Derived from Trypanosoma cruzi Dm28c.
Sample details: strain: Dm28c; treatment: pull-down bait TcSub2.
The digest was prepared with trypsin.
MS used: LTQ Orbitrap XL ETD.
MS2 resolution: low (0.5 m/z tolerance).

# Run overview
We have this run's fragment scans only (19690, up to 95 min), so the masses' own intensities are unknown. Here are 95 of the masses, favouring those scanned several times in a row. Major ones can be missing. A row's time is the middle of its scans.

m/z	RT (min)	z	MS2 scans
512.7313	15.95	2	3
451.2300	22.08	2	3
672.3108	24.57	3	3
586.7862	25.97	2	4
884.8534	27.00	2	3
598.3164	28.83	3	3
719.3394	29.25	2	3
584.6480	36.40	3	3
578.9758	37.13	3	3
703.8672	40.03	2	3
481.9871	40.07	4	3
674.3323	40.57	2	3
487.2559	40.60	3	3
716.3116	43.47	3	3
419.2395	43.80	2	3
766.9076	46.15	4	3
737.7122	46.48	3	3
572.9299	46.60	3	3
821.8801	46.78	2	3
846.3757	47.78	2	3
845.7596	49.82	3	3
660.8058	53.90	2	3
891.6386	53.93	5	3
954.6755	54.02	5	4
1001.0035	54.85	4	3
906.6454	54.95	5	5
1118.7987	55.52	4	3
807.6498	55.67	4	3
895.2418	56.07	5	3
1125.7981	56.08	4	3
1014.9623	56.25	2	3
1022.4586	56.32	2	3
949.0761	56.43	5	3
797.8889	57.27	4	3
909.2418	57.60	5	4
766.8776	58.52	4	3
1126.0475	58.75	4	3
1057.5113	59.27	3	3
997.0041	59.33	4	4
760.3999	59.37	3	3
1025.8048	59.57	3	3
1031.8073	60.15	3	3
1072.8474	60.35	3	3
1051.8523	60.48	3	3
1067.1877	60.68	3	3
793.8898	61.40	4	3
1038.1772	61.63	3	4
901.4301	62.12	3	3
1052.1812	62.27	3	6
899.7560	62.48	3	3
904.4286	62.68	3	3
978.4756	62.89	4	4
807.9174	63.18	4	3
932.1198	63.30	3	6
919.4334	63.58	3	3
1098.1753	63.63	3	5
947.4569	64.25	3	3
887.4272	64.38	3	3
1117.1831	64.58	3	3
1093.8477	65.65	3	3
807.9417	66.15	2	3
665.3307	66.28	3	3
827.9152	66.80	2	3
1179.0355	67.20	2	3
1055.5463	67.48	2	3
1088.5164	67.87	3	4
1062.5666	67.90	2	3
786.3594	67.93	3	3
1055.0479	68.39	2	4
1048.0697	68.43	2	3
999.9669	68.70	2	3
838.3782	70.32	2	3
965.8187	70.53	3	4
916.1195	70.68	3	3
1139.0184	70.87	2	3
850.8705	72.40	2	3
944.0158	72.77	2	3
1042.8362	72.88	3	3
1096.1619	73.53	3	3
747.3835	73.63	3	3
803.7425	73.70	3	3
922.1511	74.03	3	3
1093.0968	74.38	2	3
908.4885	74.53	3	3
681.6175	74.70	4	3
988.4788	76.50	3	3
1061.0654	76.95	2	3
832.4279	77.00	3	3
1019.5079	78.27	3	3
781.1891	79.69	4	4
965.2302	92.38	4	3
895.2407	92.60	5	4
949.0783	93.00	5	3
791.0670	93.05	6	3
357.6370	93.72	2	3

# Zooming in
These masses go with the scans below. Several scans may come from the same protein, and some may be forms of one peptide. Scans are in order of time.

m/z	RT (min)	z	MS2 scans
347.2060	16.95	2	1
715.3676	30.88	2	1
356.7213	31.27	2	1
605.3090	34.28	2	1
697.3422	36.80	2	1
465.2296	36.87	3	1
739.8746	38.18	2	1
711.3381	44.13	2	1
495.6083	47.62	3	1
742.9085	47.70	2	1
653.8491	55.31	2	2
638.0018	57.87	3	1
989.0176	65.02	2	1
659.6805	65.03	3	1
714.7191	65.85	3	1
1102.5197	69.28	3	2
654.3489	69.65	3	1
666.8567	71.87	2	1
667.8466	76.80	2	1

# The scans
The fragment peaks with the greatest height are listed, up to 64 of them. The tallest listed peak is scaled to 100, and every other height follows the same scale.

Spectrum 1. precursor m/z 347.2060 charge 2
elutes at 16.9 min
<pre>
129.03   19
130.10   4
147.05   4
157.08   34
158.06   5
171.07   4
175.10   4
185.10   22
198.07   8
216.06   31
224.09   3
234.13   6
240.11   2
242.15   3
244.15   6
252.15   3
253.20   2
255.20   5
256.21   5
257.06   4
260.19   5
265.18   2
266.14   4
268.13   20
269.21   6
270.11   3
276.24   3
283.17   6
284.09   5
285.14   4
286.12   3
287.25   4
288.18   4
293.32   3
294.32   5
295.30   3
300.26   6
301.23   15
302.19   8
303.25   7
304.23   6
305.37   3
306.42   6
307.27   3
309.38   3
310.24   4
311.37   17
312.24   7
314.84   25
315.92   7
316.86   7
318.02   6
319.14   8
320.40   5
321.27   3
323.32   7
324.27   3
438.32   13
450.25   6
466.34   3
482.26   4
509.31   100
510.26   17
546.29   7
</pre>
First choice: AIAGHPK
Conf.: 0.90
From: Phosphoenolpyruvate carboxykinase (ATP), glycosomal (PEPCK, P51058)
Matched peaks:
147.05,y(1) +K
244.15,y(2) +P
438.32,y(4) +GH
509.31,y(5) +A
185.10,b(2) +AI
450.25,b(5) +AGH
129.03,y(1)-H2O
157.08,a(2)
510.26,y(5) iso1

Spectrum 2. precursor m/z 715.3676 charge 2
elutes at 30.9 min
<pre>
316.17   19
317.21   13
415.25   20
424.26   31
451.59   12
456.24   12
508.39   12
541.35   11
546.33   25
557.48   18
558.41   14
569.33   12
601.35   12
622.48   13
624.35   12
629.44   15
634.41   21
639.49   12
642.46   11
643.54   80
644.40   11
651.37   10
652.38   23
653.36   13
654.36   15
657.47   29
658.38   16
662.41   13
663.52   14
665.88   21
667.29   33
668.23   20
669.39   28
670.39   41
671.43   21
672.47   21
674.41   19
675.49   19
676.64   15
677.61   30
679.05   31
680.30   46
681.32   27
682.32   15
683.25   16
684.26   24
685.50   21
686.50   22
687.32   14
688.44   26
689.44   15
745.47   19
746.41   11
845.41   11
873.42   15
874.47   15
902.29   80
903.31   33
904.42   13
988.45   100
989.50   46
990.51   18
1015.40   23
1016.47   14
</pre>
First choice: SGPTVDQAQTGAVAK
Conf.: 0.99
From: Guanine nucleotide-binding protein subunit beta-like protein (TCDM_04045, V5BRS0)
Matched peaks:
546.33,y(6)
674.41,y(7) +Q
745.47,y(8) +A
873.42,y(9) +Q
988.45,y(10) +D
643.54,y(13)++ +PTV
424.26,b(5)-H2O
667.29,b(7)-H2O
746.41,y(8) iso1
989.50,y(10) iso1

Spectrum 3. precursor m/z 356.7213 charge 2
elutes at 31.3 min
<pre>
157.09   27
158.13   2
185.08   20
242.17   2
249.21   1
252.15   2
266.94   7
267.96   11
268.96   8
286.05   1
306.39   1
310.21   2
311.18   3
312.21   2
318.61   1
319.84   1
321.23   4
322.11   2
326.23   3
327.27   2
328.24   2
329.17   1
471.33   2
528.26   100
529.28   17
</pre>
First choice: AIGLNPK
Conf.: 0.85
From: Phosphoenolpyruvate carboxykinase (ATP), glycosomal (PEPCK, P51058)
Matched peaks:
528.26,y(5)
321.23,y(6)++ +I
185.08,b(2) +AI
157.09,a(2)
529.28,y(5) iso1

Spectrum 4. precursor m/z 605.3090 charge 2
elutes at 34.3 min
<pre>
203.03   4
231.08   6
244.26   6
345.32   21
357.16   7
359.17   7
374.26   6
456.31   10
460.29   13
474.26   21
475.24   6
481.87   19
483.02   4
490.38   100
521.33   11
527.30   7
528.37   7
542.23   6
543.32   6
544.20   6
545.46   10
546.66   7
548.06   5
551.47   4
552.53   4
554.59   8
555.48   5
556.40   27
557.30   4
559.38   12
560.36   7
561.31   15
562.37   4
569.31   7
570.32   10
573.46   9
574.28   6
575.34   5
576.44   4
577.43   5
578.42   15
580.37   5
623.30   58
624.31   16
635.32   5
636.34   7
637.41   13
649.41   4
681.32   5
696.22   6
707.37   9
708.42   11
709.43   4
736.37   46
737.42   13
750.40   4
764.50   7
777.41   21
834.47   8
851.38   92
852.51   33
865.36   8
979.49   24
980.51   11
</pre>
First choice: TEKDIYDAVR
Conf.: 0.99
From: Phosphoenolpyruvate carboxykinase (ATP), glycosomal (PEPCK, P51058)
Matched peaks:
345.32,y(3) +AVR
460.29,y(4) +D
623.30,y(5) +Y
736.37,y(6) +I
851.38,y(7) +D
979.49,y(8) +K
490.38,y(8)++
231.08,b(2) +TE
359.17,b(3) +K
474.26,b(4) +D
750.40,b(6) +IY
865.36,b(7) +D
834.47,y(7)-NH3
456.31,b(4)-H2O
569.31,b(5)-H2O
570.32,b(5)-NH3
203.03,a(2)
475.24,b(4) iso1
624.31,y(5) iso1
737.42,y(6) iso1
852.51,y(7) iso1
980.51,y(8) iso1

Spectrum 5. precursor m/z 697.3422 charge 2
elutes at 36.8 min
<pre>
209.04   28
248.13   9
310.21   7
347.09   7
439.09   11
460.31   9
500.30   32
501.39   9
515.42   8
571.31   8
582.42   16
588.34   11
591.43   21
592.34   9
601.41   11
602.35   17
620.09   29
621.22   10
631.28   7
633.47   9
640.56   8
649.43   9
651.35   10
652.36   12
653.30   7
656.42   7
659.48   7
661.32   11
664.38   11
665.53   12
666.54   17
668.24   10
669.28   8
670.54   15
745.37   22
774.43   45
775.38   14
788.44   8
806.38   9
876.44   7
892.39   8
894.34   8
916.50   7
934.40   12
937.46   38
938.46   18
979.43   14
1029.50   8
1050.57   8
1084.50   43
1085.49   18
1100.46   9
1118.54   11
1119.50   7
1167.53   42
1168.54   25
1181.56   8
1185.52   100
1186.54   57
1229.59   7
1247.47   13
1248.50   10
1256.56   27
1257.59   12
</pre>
First choice: HATFYGEQLAEK
Conf.: 0.99
From: Phosphoenolpyruvate carboxykinase (ATP), glycosomal (PEPCK, P51058)
Matched peaks:
347.09,y(3) +AEK
460.31,y(4) +L
588.34,y(5) +Q
774.43,y(7) +GE
937.46,y(8) +Y
1084.50,y(9) +F
1185.52,y(10) +T
1256.56,y(11) +A
209.04,b(2) +HA
310.21,b(3) +T
806.38,b(7)
934.40,b(8) +Q
1118.54,b(10) +LA
1247.47,b(11) +E
571.31,y(5)-NH3
1167.53,y(10)-H2O
439.09,b(4)-H2O
788.44,b(7)-H2O
916.50,b(8)-H2O
1029.50,b(9)-H2O
1100.46,b(10)-H2O
1229.59,b(11)-H2O
775.38,y(7) iso1
938.46,y(8) iso1
1085.49,y(9) iso1
1119.50,b(10) iso1
1186.54,y(10) iso1
1248.50,b(11) iso1
1257.59,y(11) iso1

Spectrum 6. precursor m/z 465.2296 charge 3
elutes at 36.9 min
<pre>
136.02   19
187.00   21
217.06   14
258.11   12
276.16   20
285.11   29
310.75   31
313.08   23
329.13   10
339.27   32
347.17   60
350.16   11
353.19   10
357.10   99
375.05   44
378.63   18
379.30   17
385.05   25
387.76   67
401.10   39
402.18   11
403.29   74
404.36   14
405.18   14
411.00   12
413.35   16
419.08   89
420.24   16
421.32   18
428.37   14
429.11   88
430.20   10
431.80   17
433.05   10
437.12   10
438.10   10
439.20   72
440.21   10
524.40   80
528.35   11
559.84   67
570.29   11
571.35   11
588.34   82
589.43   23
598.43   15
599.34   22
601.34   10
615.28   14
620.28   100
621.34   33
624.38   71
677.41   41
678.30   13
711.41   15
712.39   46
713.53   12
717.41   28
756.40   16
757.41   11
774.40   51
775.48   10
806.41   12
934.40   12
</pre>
Same neutral mass as scan 5, at another charge and at about the same time. Shared peaks include scan 5's b(7), b(8), y(3), y(5) and y(7).
First choice: HATFYGEQLAEK
Conf.: 0.99
From: Phosphoenolpyruvate carboxykinase (ATP), glycosomal (PEPCK, P51058)
Matched peaks:
276.16,y(2) +EK
347.17,y(3) +A
588.34,y(5) +QL
717.41,y(6) +E
774.40,y(7) +G
387.76,y(7)++
620.28,b(5)
310.75,b(5)++
677.41,b(6) +G
339.27,b(6)++
806.41,b(7) +E
934.40,b(8) +Q
524.40,b(9)++ +L
559.84,b(10)++ +A
624.38,b(11)++ +E
258.11,y(2)-H2O
570.29,y(5)-H2O
571.35,y(5)-NH3
756.40,y(7)-H2O
439.20,b(4)-H2O
615.28,b(11)-H2O++
136.02,imm. Y
440.21,b(4)-H2O iso1
589.43,y(5) iso1
621.34,b(5) iso1
678.30,b(6) iso1
775.48,y(7) iso1

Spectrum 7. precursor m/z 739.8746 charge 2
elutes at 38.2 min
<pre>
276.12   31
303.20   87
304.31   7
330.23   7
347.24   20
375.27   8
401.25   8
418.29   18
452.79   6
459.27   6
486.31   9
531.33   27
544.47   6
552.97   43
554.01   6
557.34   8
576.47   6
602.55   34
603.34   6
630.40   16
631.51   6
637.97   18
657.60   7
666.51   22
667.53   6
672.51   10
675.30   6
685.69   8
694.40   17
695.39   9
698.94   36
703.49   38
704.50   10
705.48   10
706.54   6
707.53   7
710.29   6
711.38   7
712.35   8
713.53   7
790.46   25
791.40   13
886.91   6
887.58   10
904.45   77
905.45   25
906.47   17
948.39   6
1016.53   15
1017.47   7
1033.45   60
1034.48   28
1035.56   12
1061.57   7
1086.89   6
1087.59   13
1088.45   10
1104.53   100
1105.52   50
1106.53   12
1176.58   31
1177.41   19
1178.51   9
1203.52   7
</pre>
First choice: FGAVAENC(cam)VLDKR
Conf.: 0.99
From: Phosphoenolpyruvate carboxykinase (ATP), glycosomal (PEPCK, P51058)
Matched peaks:
303.20,y(2) +KR
418.29,y(3) +D
531.33,y(4) +L
630.40,y(5) +V
790.46,y(6) +C(cam)
904.45,y(7) +N
452.79,y(7)++
1033.45,y(8) +E
1104.53,y(9) +A
552.97,y(9)++
1203.52,y(10) +V
602.55,y(10)++
637.97,y(11)++ +A
666.51,y(12)++ +G
276.12,b(3) +FGA
375.27,b(4) +V
948.39,b(9)
1061.57,b(10) +L
1176.58,b(11) +D
401.25,y(3)-NH3
1016.53,y(8)-NH3
1087.59,y(9)-NH3
557.34,b(6)-H2O
347.24,a(4)
631.51,y(5) iso1
791.40,y(6) iso1
905.45,y(7) iso1
1017.47,y(8)-NH3 iso1
1034.48,y(8) iso1
1088.45,y(9)-NH3 iso1
1105.52,y(9) iso1
1177.41,b(11) iso1

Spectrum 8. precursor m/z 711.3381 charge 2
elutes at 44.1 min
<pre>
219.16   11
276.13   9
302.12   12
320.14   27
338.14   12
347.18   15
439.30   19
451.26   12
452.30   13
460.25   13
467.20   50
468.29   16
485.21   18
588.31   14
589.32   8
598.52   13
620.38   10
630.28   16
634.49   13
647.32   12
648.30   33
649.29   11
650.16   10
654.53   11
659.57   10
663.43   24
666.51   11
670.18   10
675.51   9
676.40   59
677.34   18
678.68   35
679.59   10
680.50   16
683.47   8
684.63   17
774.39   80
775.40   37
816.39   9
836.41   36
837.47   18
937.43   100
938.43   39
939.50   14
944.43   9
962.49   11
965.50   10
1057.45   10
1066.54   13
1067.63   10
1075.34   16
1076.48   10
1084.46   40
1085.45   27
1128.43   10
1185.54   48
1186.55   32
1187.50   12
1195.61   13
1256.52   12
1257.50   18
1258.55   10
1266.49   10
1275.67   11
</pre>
Against scan 5, this peptide measures about 27.99 Da heavier. The peaks in common include that scan's y(3), y(4), y(5), y(7), y(8), y(9), y(10) and y(11). Moved by the same mass: scan 5's b(3) to 338.14, b(8) to 962.49, b(11) to 1275.67.
First choice: (fo)-HATFYGEQLAEK
Conf.: 0.90
From: Phosphoenolpyruvate carboxykinase (ATP), glycosomal (PEPCK, P51058)
Matched peaks:
276.13,y(2) +EK
347.18,y(3) +A
460.25,y(4) +L
588.31,y(5) +Q
774.39,y(7) +GE
937.43,y(8) +Y
1084.46,y(9) +F
1185.54,y(10) +T
1256.52,y(11) +A
338.14,b(3) +(fo)-HAT
485.21,b(4) +F
648.30,b(5) +Y
962.49,b(8) +GEQ
1075.34,b(9) +L
1275.67,b(11) +AE
1066.54,y(9)-H2O
219.16,b(2)-H2O
320.14,b(3)-H2O
467.20,b(4)-H2O
630.28,b(5)-H2O
816.39,b(7)-H2O
944.43,b(8)-H2O
1057.45,b(9)-H2O
1128.43,b(10)-H2O
1257.50,b(11)-H2O
468.29,b(4)-H2O iso1
649.29,b(5) iso1
775.40,y(7) iso1
938.43,y(8) iso1
1067.63,y(9)-H2O iso1
1076.48,b(9) iso1
1085.45,y(9) iso1
1186.55,y(10) iso1

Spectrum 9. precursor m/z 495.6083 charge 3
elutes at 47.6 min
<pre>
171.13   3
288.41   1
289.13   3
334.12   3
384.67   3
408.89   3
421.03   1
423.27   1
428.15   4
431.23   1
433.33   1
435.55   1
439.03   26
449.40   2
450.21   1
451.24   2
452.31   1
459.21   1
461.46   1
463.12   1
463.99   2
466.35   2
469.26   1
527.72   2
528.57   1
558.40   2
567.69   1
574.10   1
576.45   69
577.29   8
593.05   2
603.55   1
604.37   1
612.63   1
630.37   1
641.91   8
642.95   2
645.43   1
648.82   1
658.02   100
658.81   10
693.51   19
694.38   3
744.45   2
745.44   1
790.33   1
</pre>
First choice: VAYPLSHIEGALSK
Conf.: 0.99
From: Phosphoenolpyruvate carboxykinase (ATP), glycosomal (PEPCK, P51058)
Matched peaks:
428.15,y(8)++
576.45,y(11)++ +PLS
658.02,y(12)++ +Y
439.03,y(12)+++
693.51,y(13)++ +A
171.13,b(2) +VA
334.12,b(3) +Y

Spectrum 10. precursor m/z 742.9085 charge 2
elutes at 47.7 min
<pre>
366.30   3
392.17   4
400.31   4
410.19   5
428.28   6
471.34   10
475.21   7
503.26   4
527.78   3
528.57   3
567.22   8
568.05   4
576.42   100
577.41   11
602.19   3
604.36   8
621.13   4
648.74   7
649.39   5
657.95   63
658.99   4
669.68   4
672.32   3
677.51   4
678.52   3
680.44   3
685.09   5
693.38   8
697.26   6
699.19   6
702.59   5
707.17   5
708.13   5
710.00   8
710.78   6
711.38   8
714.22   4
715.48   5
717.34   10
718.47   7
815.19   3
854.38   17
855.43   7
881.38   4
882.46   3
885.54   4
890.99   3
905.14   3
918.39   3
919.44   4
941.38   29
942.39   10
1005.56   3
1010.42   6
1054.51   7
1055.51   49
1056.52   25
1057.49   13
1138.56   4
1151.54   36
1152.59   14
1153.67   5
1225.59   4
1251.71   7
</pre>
First choice: VAYPLSHIEGALSK
Conf.: 0.99
From: Phosphoenolpyruvate carboxykinase (ATP), glycosomal (PEPCK, P51058)
Matched peaks:
475.21,y(5)
604.36,y(6) +E
717.34,y(7) +I
854.38,y(8) +H
941.38,y(9) +S
471.34,y(9)++
1054.51,y(10) +L
527.78,y(10)++
1151.54,y(11) +P
576.42,y(11)++
657.95,y(12)++ +Y
881.38,b(8)
1010.42,b(9) +E
1138.56,b(11) +GA
1251.71,b(12) +L
567.22,y(11)-H2O++
855.43,y(8) iso1
942.39,y(9) iso1
1152.59,y(11) iso1

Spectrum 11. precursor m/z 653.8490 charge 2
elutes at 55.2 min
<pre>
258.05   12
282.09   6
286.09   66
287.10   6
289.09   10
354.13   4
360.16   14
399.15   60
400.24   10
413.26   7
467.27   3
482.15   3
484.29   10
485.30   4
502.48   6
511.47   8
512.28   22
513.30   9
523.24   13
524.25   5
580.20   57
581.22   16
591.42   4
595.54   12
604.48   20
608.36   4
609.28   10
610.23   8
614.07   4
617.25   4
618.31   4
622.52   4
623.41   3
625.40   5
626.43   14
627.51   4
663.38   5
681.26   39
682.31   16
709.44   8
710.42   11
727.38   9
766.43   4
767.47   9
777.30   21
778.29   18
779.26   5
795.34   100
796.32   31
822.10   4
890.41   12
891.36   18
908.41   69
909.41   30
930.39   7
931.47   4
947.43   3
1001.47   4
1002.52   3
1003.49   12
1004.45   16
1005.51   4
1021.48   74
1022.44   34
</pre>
First choice: VWLLNTGYAGGR
Conf.: 0.99
From: Phosphoenolpyruvate carboxykinase (ATP), glycosomal (PEPCK, P51058)
Matched peaks:
289.09,y(3) +GGR
360.16,y(4) +A
523.24,y(5) +Y
580.20,y(6) +G
681.26,y(7) +T
795.34,y(8) +N
908.41,y(9) +L
1021.48,y(10) +L
511.47,y(10)++
604.48,y(11)++ +W
286.09,b(2) +VW
399.15,b(3) +L
512.28,b(4) +L
626.43,b(5) +N
727.38,b(6) +T
947.43,b(8) +GY
777.30,y(8)-H2O
890.41,y(9)-H2O
891.36,y(9)-NH3
1003.49,y(10)-H2O
1004.45,y(10)-NH3
608.36,b(5)-H2O
609.28,b(5)-NH3
709.44,b(6)-H2O
710.42,b(6)-NH3
766.43,b(7)-H2O
930.39,b(8)-NH3
1001.47,b(9)-NH3
258.05,a(2)
484.29,a(4)
400.24,b(3) iso1
513.30,b(4) iso1
524.25,y(5) iso1
581.22,y(6) iso1
627.51,b(5) iso1
682.31,y(7) iso1
796.32,y(8) iso1
909.41,y(9) iso1
931.47,b(8)-NH3 iso1
1002.52,b(9)-NH3 iso1
1005.51,y(10)-NH3 iso1
1022.44,y(10) iso1

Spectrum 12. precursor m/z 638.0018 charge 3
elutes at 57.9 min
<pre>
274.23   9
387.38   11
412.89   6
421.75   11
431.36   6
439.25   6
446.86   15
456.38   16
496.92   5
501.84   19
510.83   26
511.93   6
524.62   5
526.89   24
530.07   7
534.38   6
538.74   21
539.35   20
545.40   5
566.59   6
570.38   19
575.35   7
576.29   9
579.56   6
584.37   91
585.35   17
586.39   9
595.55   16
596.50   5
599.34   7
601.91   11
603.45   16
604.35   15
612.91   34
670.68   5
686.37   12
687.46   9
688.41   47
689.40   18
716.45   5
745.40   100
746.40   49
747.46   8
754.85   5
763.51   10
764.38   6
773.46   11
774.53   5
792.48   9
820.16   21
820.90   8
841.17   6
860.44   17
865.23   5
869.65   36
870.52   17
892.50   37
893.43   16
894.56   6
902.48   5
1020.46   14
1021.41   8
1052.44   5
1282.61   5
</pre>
First choice: TARPIFSSC(cam)FGGPFLVR
Conf.: 0.99
From: Phosphoenolpyruvate carboxykinase (ATP), glycosomal (PEPCK, P51058)
Matched peaks:
274.23,y(2) +VR
534.38,y(4) +FL
688.41,y(6) +GP
745.40,y(7) +G
892.50,y(8) +F
446.86,y(8)++
1052.44,y(9) +C(cam)
526.89,y(9)++
570.38,y(10)++ +S
792.48,y(14)++
539.35,b(5)
686.37,b(6) +F
773.46,b(7) +S
860.44,b(8) +S
1020.46,b(9) +C(cam)
510.83,b(9)++
584.37,b(10)++ +F
612.91,b(11)++ +G
763.51,b(14)++ +GPF
820.16,b(15)++ +L
869.65,b(16)++ +V
421.75,b(8)-H2O++
501.84,b(9)-H2O++
387.38,b(7)++ or y(3)
689.40,y(6) iso1
746.40,y(7) iso1
774.53,b(7) iso1
893.43,y(8) iso1
1021.41,b(9) iso1

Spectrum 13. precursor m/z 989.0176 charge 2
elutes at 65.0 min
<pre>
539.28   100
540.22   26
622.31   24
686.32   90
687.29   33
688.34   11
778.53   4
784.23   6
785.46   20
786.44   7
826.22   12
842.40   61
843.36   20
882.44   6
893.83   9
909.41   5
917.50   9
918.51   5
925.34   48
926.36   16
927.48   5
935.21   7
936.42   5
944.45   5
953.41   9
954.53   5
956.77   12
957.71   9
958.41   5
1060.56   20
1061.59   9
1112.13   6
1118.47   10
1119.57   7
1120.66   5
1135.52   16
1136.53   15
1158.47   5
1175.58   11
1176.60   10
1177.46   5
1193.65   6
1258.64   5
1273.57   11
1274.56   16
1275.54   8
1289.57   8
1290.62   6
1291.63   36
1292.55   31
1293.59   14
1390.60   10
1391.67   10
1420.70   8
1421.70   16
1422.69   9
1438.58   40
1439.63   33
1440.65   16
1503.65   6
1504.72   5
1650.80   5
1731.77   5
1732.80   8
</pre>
First choice: NVIFLTNDAFGVM(ox)PPVAR
Conf.: 0.99
From: Phosphoenolpyruvate carboxykinase (ATP), glycosomal (PEPCK, P51058)
Matched peaks:
539.28,y(5)
686.32,y(6) +M(ox)
842.40,y(8) +GV
1060.56,y(10) +AF
1175.58,y(11) +D
1289.57,y(12) +N
1390.60,y(13) +T
1503.65,y(14) +L
1650.80,y(15) +F
826.22,y(15)++
882.44,y(16)++ +I
688.34,b(6)
917.50,b(8) +ND
1135.52,b(10) +AF
1291.63,b(12) +GV
1438.58,b(13) +M(ox)
1731.77,b(16) +PPV
1158.47,y(11)-NH3
1118.47,b(10)-NH3
1273.57,b(12)-H2O
1274.56,b(12)-NH3
1420.70,b(13)-H2O
1421.70,b(13)-NH3
785.46,y(7) or b(7)-NH3
540.22,y(5) iso1
687.29,y(6) iso1
843.36,y(8) iso1
918.51,b(8) iso1
1061.59,y(10) iso1
1119.57,b(10)-NH3 iso1
1176.60,y(11) iso1
1275.54,b(12)-NH3 iso1
1290.62,y(12) iso1
1292.55,b(12) iso1
1391.67,y(13) iso1
1422.69,b(13)-NH3 iso1
1439.63,b(13) iso1
1504.72,y(14) iso1

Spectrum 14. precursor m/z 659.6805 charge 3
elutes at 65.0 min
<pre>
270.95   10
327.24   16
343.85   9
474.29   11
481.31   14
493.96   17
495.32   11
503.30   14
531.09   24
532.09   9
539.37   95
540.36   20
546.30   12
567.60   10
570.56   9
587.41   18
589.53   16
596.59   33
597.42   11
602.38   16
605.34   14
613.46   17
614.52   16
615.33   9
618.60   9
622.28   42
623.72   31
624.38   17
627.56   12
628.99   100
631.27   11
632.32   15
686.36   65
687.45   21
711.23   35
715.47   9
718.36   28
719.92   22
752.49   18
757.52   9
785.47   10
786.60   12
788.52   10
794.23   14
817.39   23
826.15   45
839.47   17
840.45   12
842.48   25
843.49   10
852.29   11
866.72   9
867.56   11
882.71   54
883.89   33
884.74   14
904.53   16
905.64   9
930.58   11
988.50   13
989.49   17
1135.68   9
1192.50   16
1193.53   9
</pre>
The same neutral mass as scan 13, at another charge and at about the same time. The peaks in common include scan 13's b(10), y(5), y(6), y(8), y(15)++ and y(16)++.
First choice: NVIFLTNDAFGVM(ox)PPVAR
Conf.: 0.99
From: Phosphoenolpyruvate carboxykinase (ATP), glycosomal (PEPCK, P51058)
Matched peaks:
539.37,y(5)
686.36,y(6) +M(ox)
343.85,y(6)++
785.47,y(7) +V
842.48,y(8) +G
989.49,y(9) +F
531.09,y(10)++ +A
752.49,y(14)++
826.15,y(15)++ +F
882.71,y(16)++ +I
327.24,b(3) +NVI
474.29,b(4) +F
587.41,b(5) +L
988.50,b(9)
1135.68,b(10) +F
596.59,b(11)++ +G
719.92,b(13)++ +VM(ox)
866.72,b(16)++ +PPV
540.36,y(5) iso1
687.45,y(6) iso1
843.49,y(8) iso1

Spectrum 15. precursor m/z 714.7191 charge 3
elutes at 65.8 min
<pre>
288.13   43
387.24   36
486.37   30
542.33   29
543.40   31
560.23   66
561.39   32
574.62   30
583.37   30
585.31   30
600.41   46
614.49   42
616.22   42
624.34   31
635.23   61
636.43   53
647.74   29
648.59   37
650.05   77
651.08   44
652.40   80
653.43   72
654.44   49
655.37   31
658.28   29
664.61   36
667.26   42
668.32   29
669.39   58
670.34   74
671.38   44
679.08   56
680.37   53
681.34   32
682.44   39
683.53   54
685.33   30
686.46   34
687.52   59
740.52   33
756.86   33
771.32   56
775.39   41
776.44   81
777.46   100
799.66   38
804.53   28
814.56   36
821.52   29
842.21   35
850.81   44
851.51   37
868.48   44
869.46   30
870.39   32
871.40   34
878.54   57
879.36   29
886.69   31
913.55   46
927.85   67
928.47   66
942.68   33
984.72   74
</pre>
First choice: VAEAESALAASEAQLSQVVLR
Conf.: 0.99
From: Protein kinase (TCDM_08566, V5B7L8)
Matched peaks:
288.13,y(2) +LR
387.24,y(3) +V
486.37,y(4) +V
614.49,y(5) +Q
814.56,y(7) +LS
942.68,y(8) +Q
686.46,y(13)++
886.69,y(17)++
658.28,b(7)
771.32,b(8) +L
913.55,b(10) +AA
878.54,b(18)++
984.72,b(20)++ +VL

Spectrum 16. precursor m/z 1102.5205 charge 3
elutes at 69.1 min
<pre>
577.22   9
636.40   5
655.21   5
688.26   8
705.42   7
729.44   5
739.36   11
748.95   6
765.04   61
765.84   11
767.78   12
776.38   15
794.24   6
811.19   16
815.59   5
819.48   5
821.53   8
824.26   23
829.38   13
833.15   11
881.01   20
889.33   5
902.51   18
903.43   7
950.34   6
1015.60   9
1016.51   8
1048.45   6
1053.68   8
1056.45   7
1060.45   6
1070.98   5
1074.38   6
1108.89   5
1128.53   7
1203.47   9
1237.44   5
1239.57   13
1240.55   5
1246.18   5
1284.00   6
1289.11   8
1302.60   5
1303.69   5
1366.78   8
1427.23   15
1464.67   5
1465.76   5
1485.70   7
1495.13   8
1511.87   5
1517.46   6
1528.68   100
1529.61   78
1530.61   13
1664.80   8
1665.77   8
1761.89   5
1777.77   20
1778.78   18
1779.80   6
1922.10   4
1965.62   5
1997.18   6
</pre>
First choice: unidentified

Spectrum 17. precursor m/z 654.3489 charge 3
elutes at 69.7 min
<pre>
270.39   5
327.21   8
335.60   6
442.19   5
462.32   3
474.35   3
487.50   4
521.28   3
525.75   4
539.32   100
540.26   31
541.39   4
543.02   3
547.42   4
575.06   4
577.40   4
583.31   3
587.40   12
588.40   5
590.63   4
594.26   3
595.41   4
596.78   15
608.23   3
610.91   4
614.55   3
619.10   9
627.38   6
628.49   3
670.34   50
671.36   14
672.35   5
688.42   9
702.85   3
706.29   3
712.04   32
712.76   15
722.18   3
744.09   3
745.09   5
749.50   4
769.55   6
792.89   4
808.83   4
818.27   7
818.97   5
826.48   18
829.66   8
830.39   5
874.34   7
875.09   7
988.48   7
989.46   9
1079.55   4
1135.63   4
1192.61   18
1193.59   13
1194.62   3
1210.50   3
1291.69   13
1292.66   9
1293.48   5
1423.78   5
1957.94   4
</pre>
Relative to scan 14, this peptide measures about 15.99 Da lighter. The peaks in common include that scan's b(4), b(5), b(9), b(10), b(11)++ and y(5). Moved by the same mass, divided by the ion's charge: scan 14's b(13)++ to 712.04, y(6) to 670.34, y(7) to 769.55, y(8) to 826.48, y(16)++ to 874.34.
First choice: NVIFLTNDAFGVMPPVAR
Conf.: 0.99
From: Phosphoenolpyruvate carboxykinase (ATP), glycosomal (PEPCK, P51058)
Matched peaks:
442.19,y(4)
539.32,y(5) +P
270.39,y(5)++
670.34,y(6) +M
769.55,y(7) +V
826.48,y(8) +G
487.50,y(9)++ +F
874.34,y(16)++
474.35,b(4)
587.40,b(5) +L
688.42,b(6) +T
988.48,b(9) +NDA
1135.63,b(10) +F
1192.61,b(11) +G
596.78,b(11)++
1291.69,b(12) +V
712.04,b(13)++ +M
521.28,y(5)-H2O
702.85,b(13)-H2O++
540.26,y(5) iso1
588.40,b(5) iso1
1193.59,b(11) iso1
1292.66,b(12) iso1

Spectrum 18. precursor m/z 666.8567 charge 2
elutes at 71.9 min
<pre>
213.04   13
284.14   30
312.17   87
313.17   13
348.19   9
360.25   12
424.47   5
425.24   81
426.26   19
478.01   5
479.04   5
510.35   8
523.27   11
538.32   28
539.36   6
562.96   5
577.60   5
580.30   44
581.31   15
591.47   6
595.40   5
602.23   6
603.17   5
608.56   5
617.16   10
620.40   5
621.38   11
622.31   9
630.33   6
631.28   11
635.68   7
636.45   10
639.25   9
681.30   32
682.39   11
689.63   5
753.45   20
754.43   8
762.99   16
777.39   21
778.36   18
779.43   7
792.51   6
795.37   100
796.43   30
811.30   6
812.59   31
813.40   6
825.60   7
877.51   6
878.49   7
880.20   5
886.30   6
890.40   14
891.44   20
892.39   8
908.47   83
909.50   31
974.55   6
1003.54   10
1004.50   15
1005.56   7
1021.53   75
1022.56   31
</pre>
Against scan 11, this peptide measures about 26.02 Da heavier. Shared peaks include that scan's y(4), y(5), y(6), y(7), y(8), y(9) and y(10). Moved by the same mass: scan 11's b(2) to 312.17, b(3) to 425.24, b(4) to 538.32, b(6) to 753.45.
First choice: (+26)-VWLLNTGYAGGR
Conf.: 0.75
From: Phosphoenolpyruvate carboxykinase (ATP), glycosomal (PEPCK, P51058), if the peptide is right
Matched peaks:
360.25,y(4)
523.27,y(5) +Y
580.30,y(6) +G
681.30,y(7) +T
795.37,y(8) +N
908.47,y(9) +L
1021.53,y(10) +L
312.17,b(2) +(+26)-VW
425.24,b(3) +L
538.32,b(4) +L
753.45,b(6) +NT
777.39,y(8)-H2O
890.40,y(9)-H2O
891.44,y(9)-NH3
1003.54,y(10)-H2O
1004.50,y(10)-NH3
792.51,b(7)-H2O
284.14,a(2)
510.35,a(4)
426.26,b(3) iso1
539.36,b(4) iso1
581.31,y(6) iso1
682.39,y(7) iso1
754.43,b(6) iso1
796.43,y(8) iso1
892.39,y(9)-NH3 iso1
909.50,y(9) iso1
1005.56,y(10)-NH3 iso1
1022.56,y(10) iso1

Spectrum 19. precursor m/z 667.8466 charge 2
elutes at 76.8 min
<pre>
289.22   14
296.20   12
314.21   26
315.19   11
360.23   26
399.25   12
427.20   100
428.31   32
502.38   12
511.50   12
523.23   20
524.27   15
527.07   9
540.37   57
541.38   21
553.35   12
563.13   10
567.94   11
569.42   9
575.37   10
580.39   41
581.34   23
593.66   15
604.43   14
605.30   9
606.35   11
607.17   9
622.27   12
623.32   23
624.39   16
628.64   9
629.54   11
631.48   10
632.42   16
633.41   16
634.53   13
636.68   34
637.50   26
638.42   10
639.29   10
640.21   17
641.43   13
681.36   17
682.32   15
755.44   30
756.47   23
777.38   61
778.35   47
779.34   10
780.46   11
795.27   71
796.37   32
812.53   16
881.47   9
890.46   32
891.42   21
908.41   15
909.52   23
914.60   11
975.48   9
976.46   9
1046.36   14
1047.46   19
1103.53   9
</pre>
Compared with scan 11, the neutral mass is about 28.00 Da heavier. Shared peaks include scan 11's y(4), y(5), y(6), y(7), y(8), y(9), y(10)++ and y(11)++. Moved by the same mass: scan 11's b(2) to 314.21, b(3) to 427.20, b(4) to 540.37, b(6) to 755.44, b(8) to 975.48.
First choice: (fo)-VWLLNTGYAGGR
Conf.: 0.90
From: Phosphoenolpyruvate carboxykinase (ATP), glycosomal (PEPCK, P51058)
Matched peaks:
289.22,y(3) +GGR
360.23,y(4) +A
523.23,y(5) +Y
580.39,y(6) +G
681.36,y(7) +T
795.27,y(8) +N
908.41,y(9) +L
511.50,y(10)++ +L
604.43,y(11)++ +W
314.21,b(2) +(fo)-VW
427.20,b(3) +L
540.37,b(4) +L
755.44,b(6) +NT
812.53,b(7) +G
975.48,b(8) +Y
1103.53,b(10) +AG
296.20,b(2)-H2O
399.25,a(3)
428.31,b(3) iso1
541.38,b(4) iso1
796.37,y(8) iso1

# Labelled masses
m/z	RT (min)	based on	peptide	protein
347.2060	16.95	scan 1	AIAGHPK	PEPCK
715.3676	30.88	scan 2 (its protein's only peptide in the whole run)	SGPTVDQAQTGAVAK	Guanine nucleotide-binding protein subunit beta-like protein (V5BRS0) (rests on one peptide)
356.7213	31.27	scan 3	AIGLNPK	PEPCK
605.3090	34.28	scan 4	TEKDIYDAVR	PEPCK
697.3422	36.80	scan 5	HATFYGEQLAEK	PEPCK
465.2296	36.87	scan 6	HATFYGEQLAEK	PEPCK
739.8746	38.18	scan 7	FGAVAENC(cam)VLDKR	PEPCK
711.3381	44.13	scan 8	(fo)-HATFYGEQLAEK	PEPCK
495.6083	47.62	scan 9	VAYPLSHIEGALSK	PEPCK
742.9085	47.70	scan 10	VAYPLSHIEGALSK	PEPCK
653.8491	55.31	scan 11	VWLLNTGYAGGR	PEPCK
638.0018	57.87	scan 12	TARPIFSSC(cam)FGGPFLVR	PEPCK
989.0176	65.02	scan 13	NVIFLTNDAFGVM(ox)PPVAR	PEPCK
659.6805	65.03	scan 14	NVIFLTNDAFGVM(ox)PPVAR	PEPCK
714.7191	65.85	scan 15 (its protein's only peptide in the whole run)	VAEAESALAASEAQLSQVVLR	Protein kinase (V5B7L8) (rests on one peptide)
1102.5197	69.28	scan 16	not assigned	-
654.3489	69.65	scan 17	NVIFLTNDAFGVMPPVAR	PEPCK
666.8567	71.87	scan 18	(+26)-VWLLNTGYAGGR (uncertain)	PEPCK, if the peptide is right
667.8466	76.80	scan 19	(fo)-VWLLNTGYAGGR	PEPCK

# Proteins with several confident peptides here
- Scans 1, 3, 4, 5, 6, 7, 8, 9, 10, 11, 12, 13, 14, 17 and 19: 9 peptides of Phosphoenolpyruvate carboxykinase (ATP), glycosomal (PEPCK, P51058). These scans cover residues 262-291, 308-346, 374-402 and 410-421 of its 472 residues. Scan 18 may belong here too.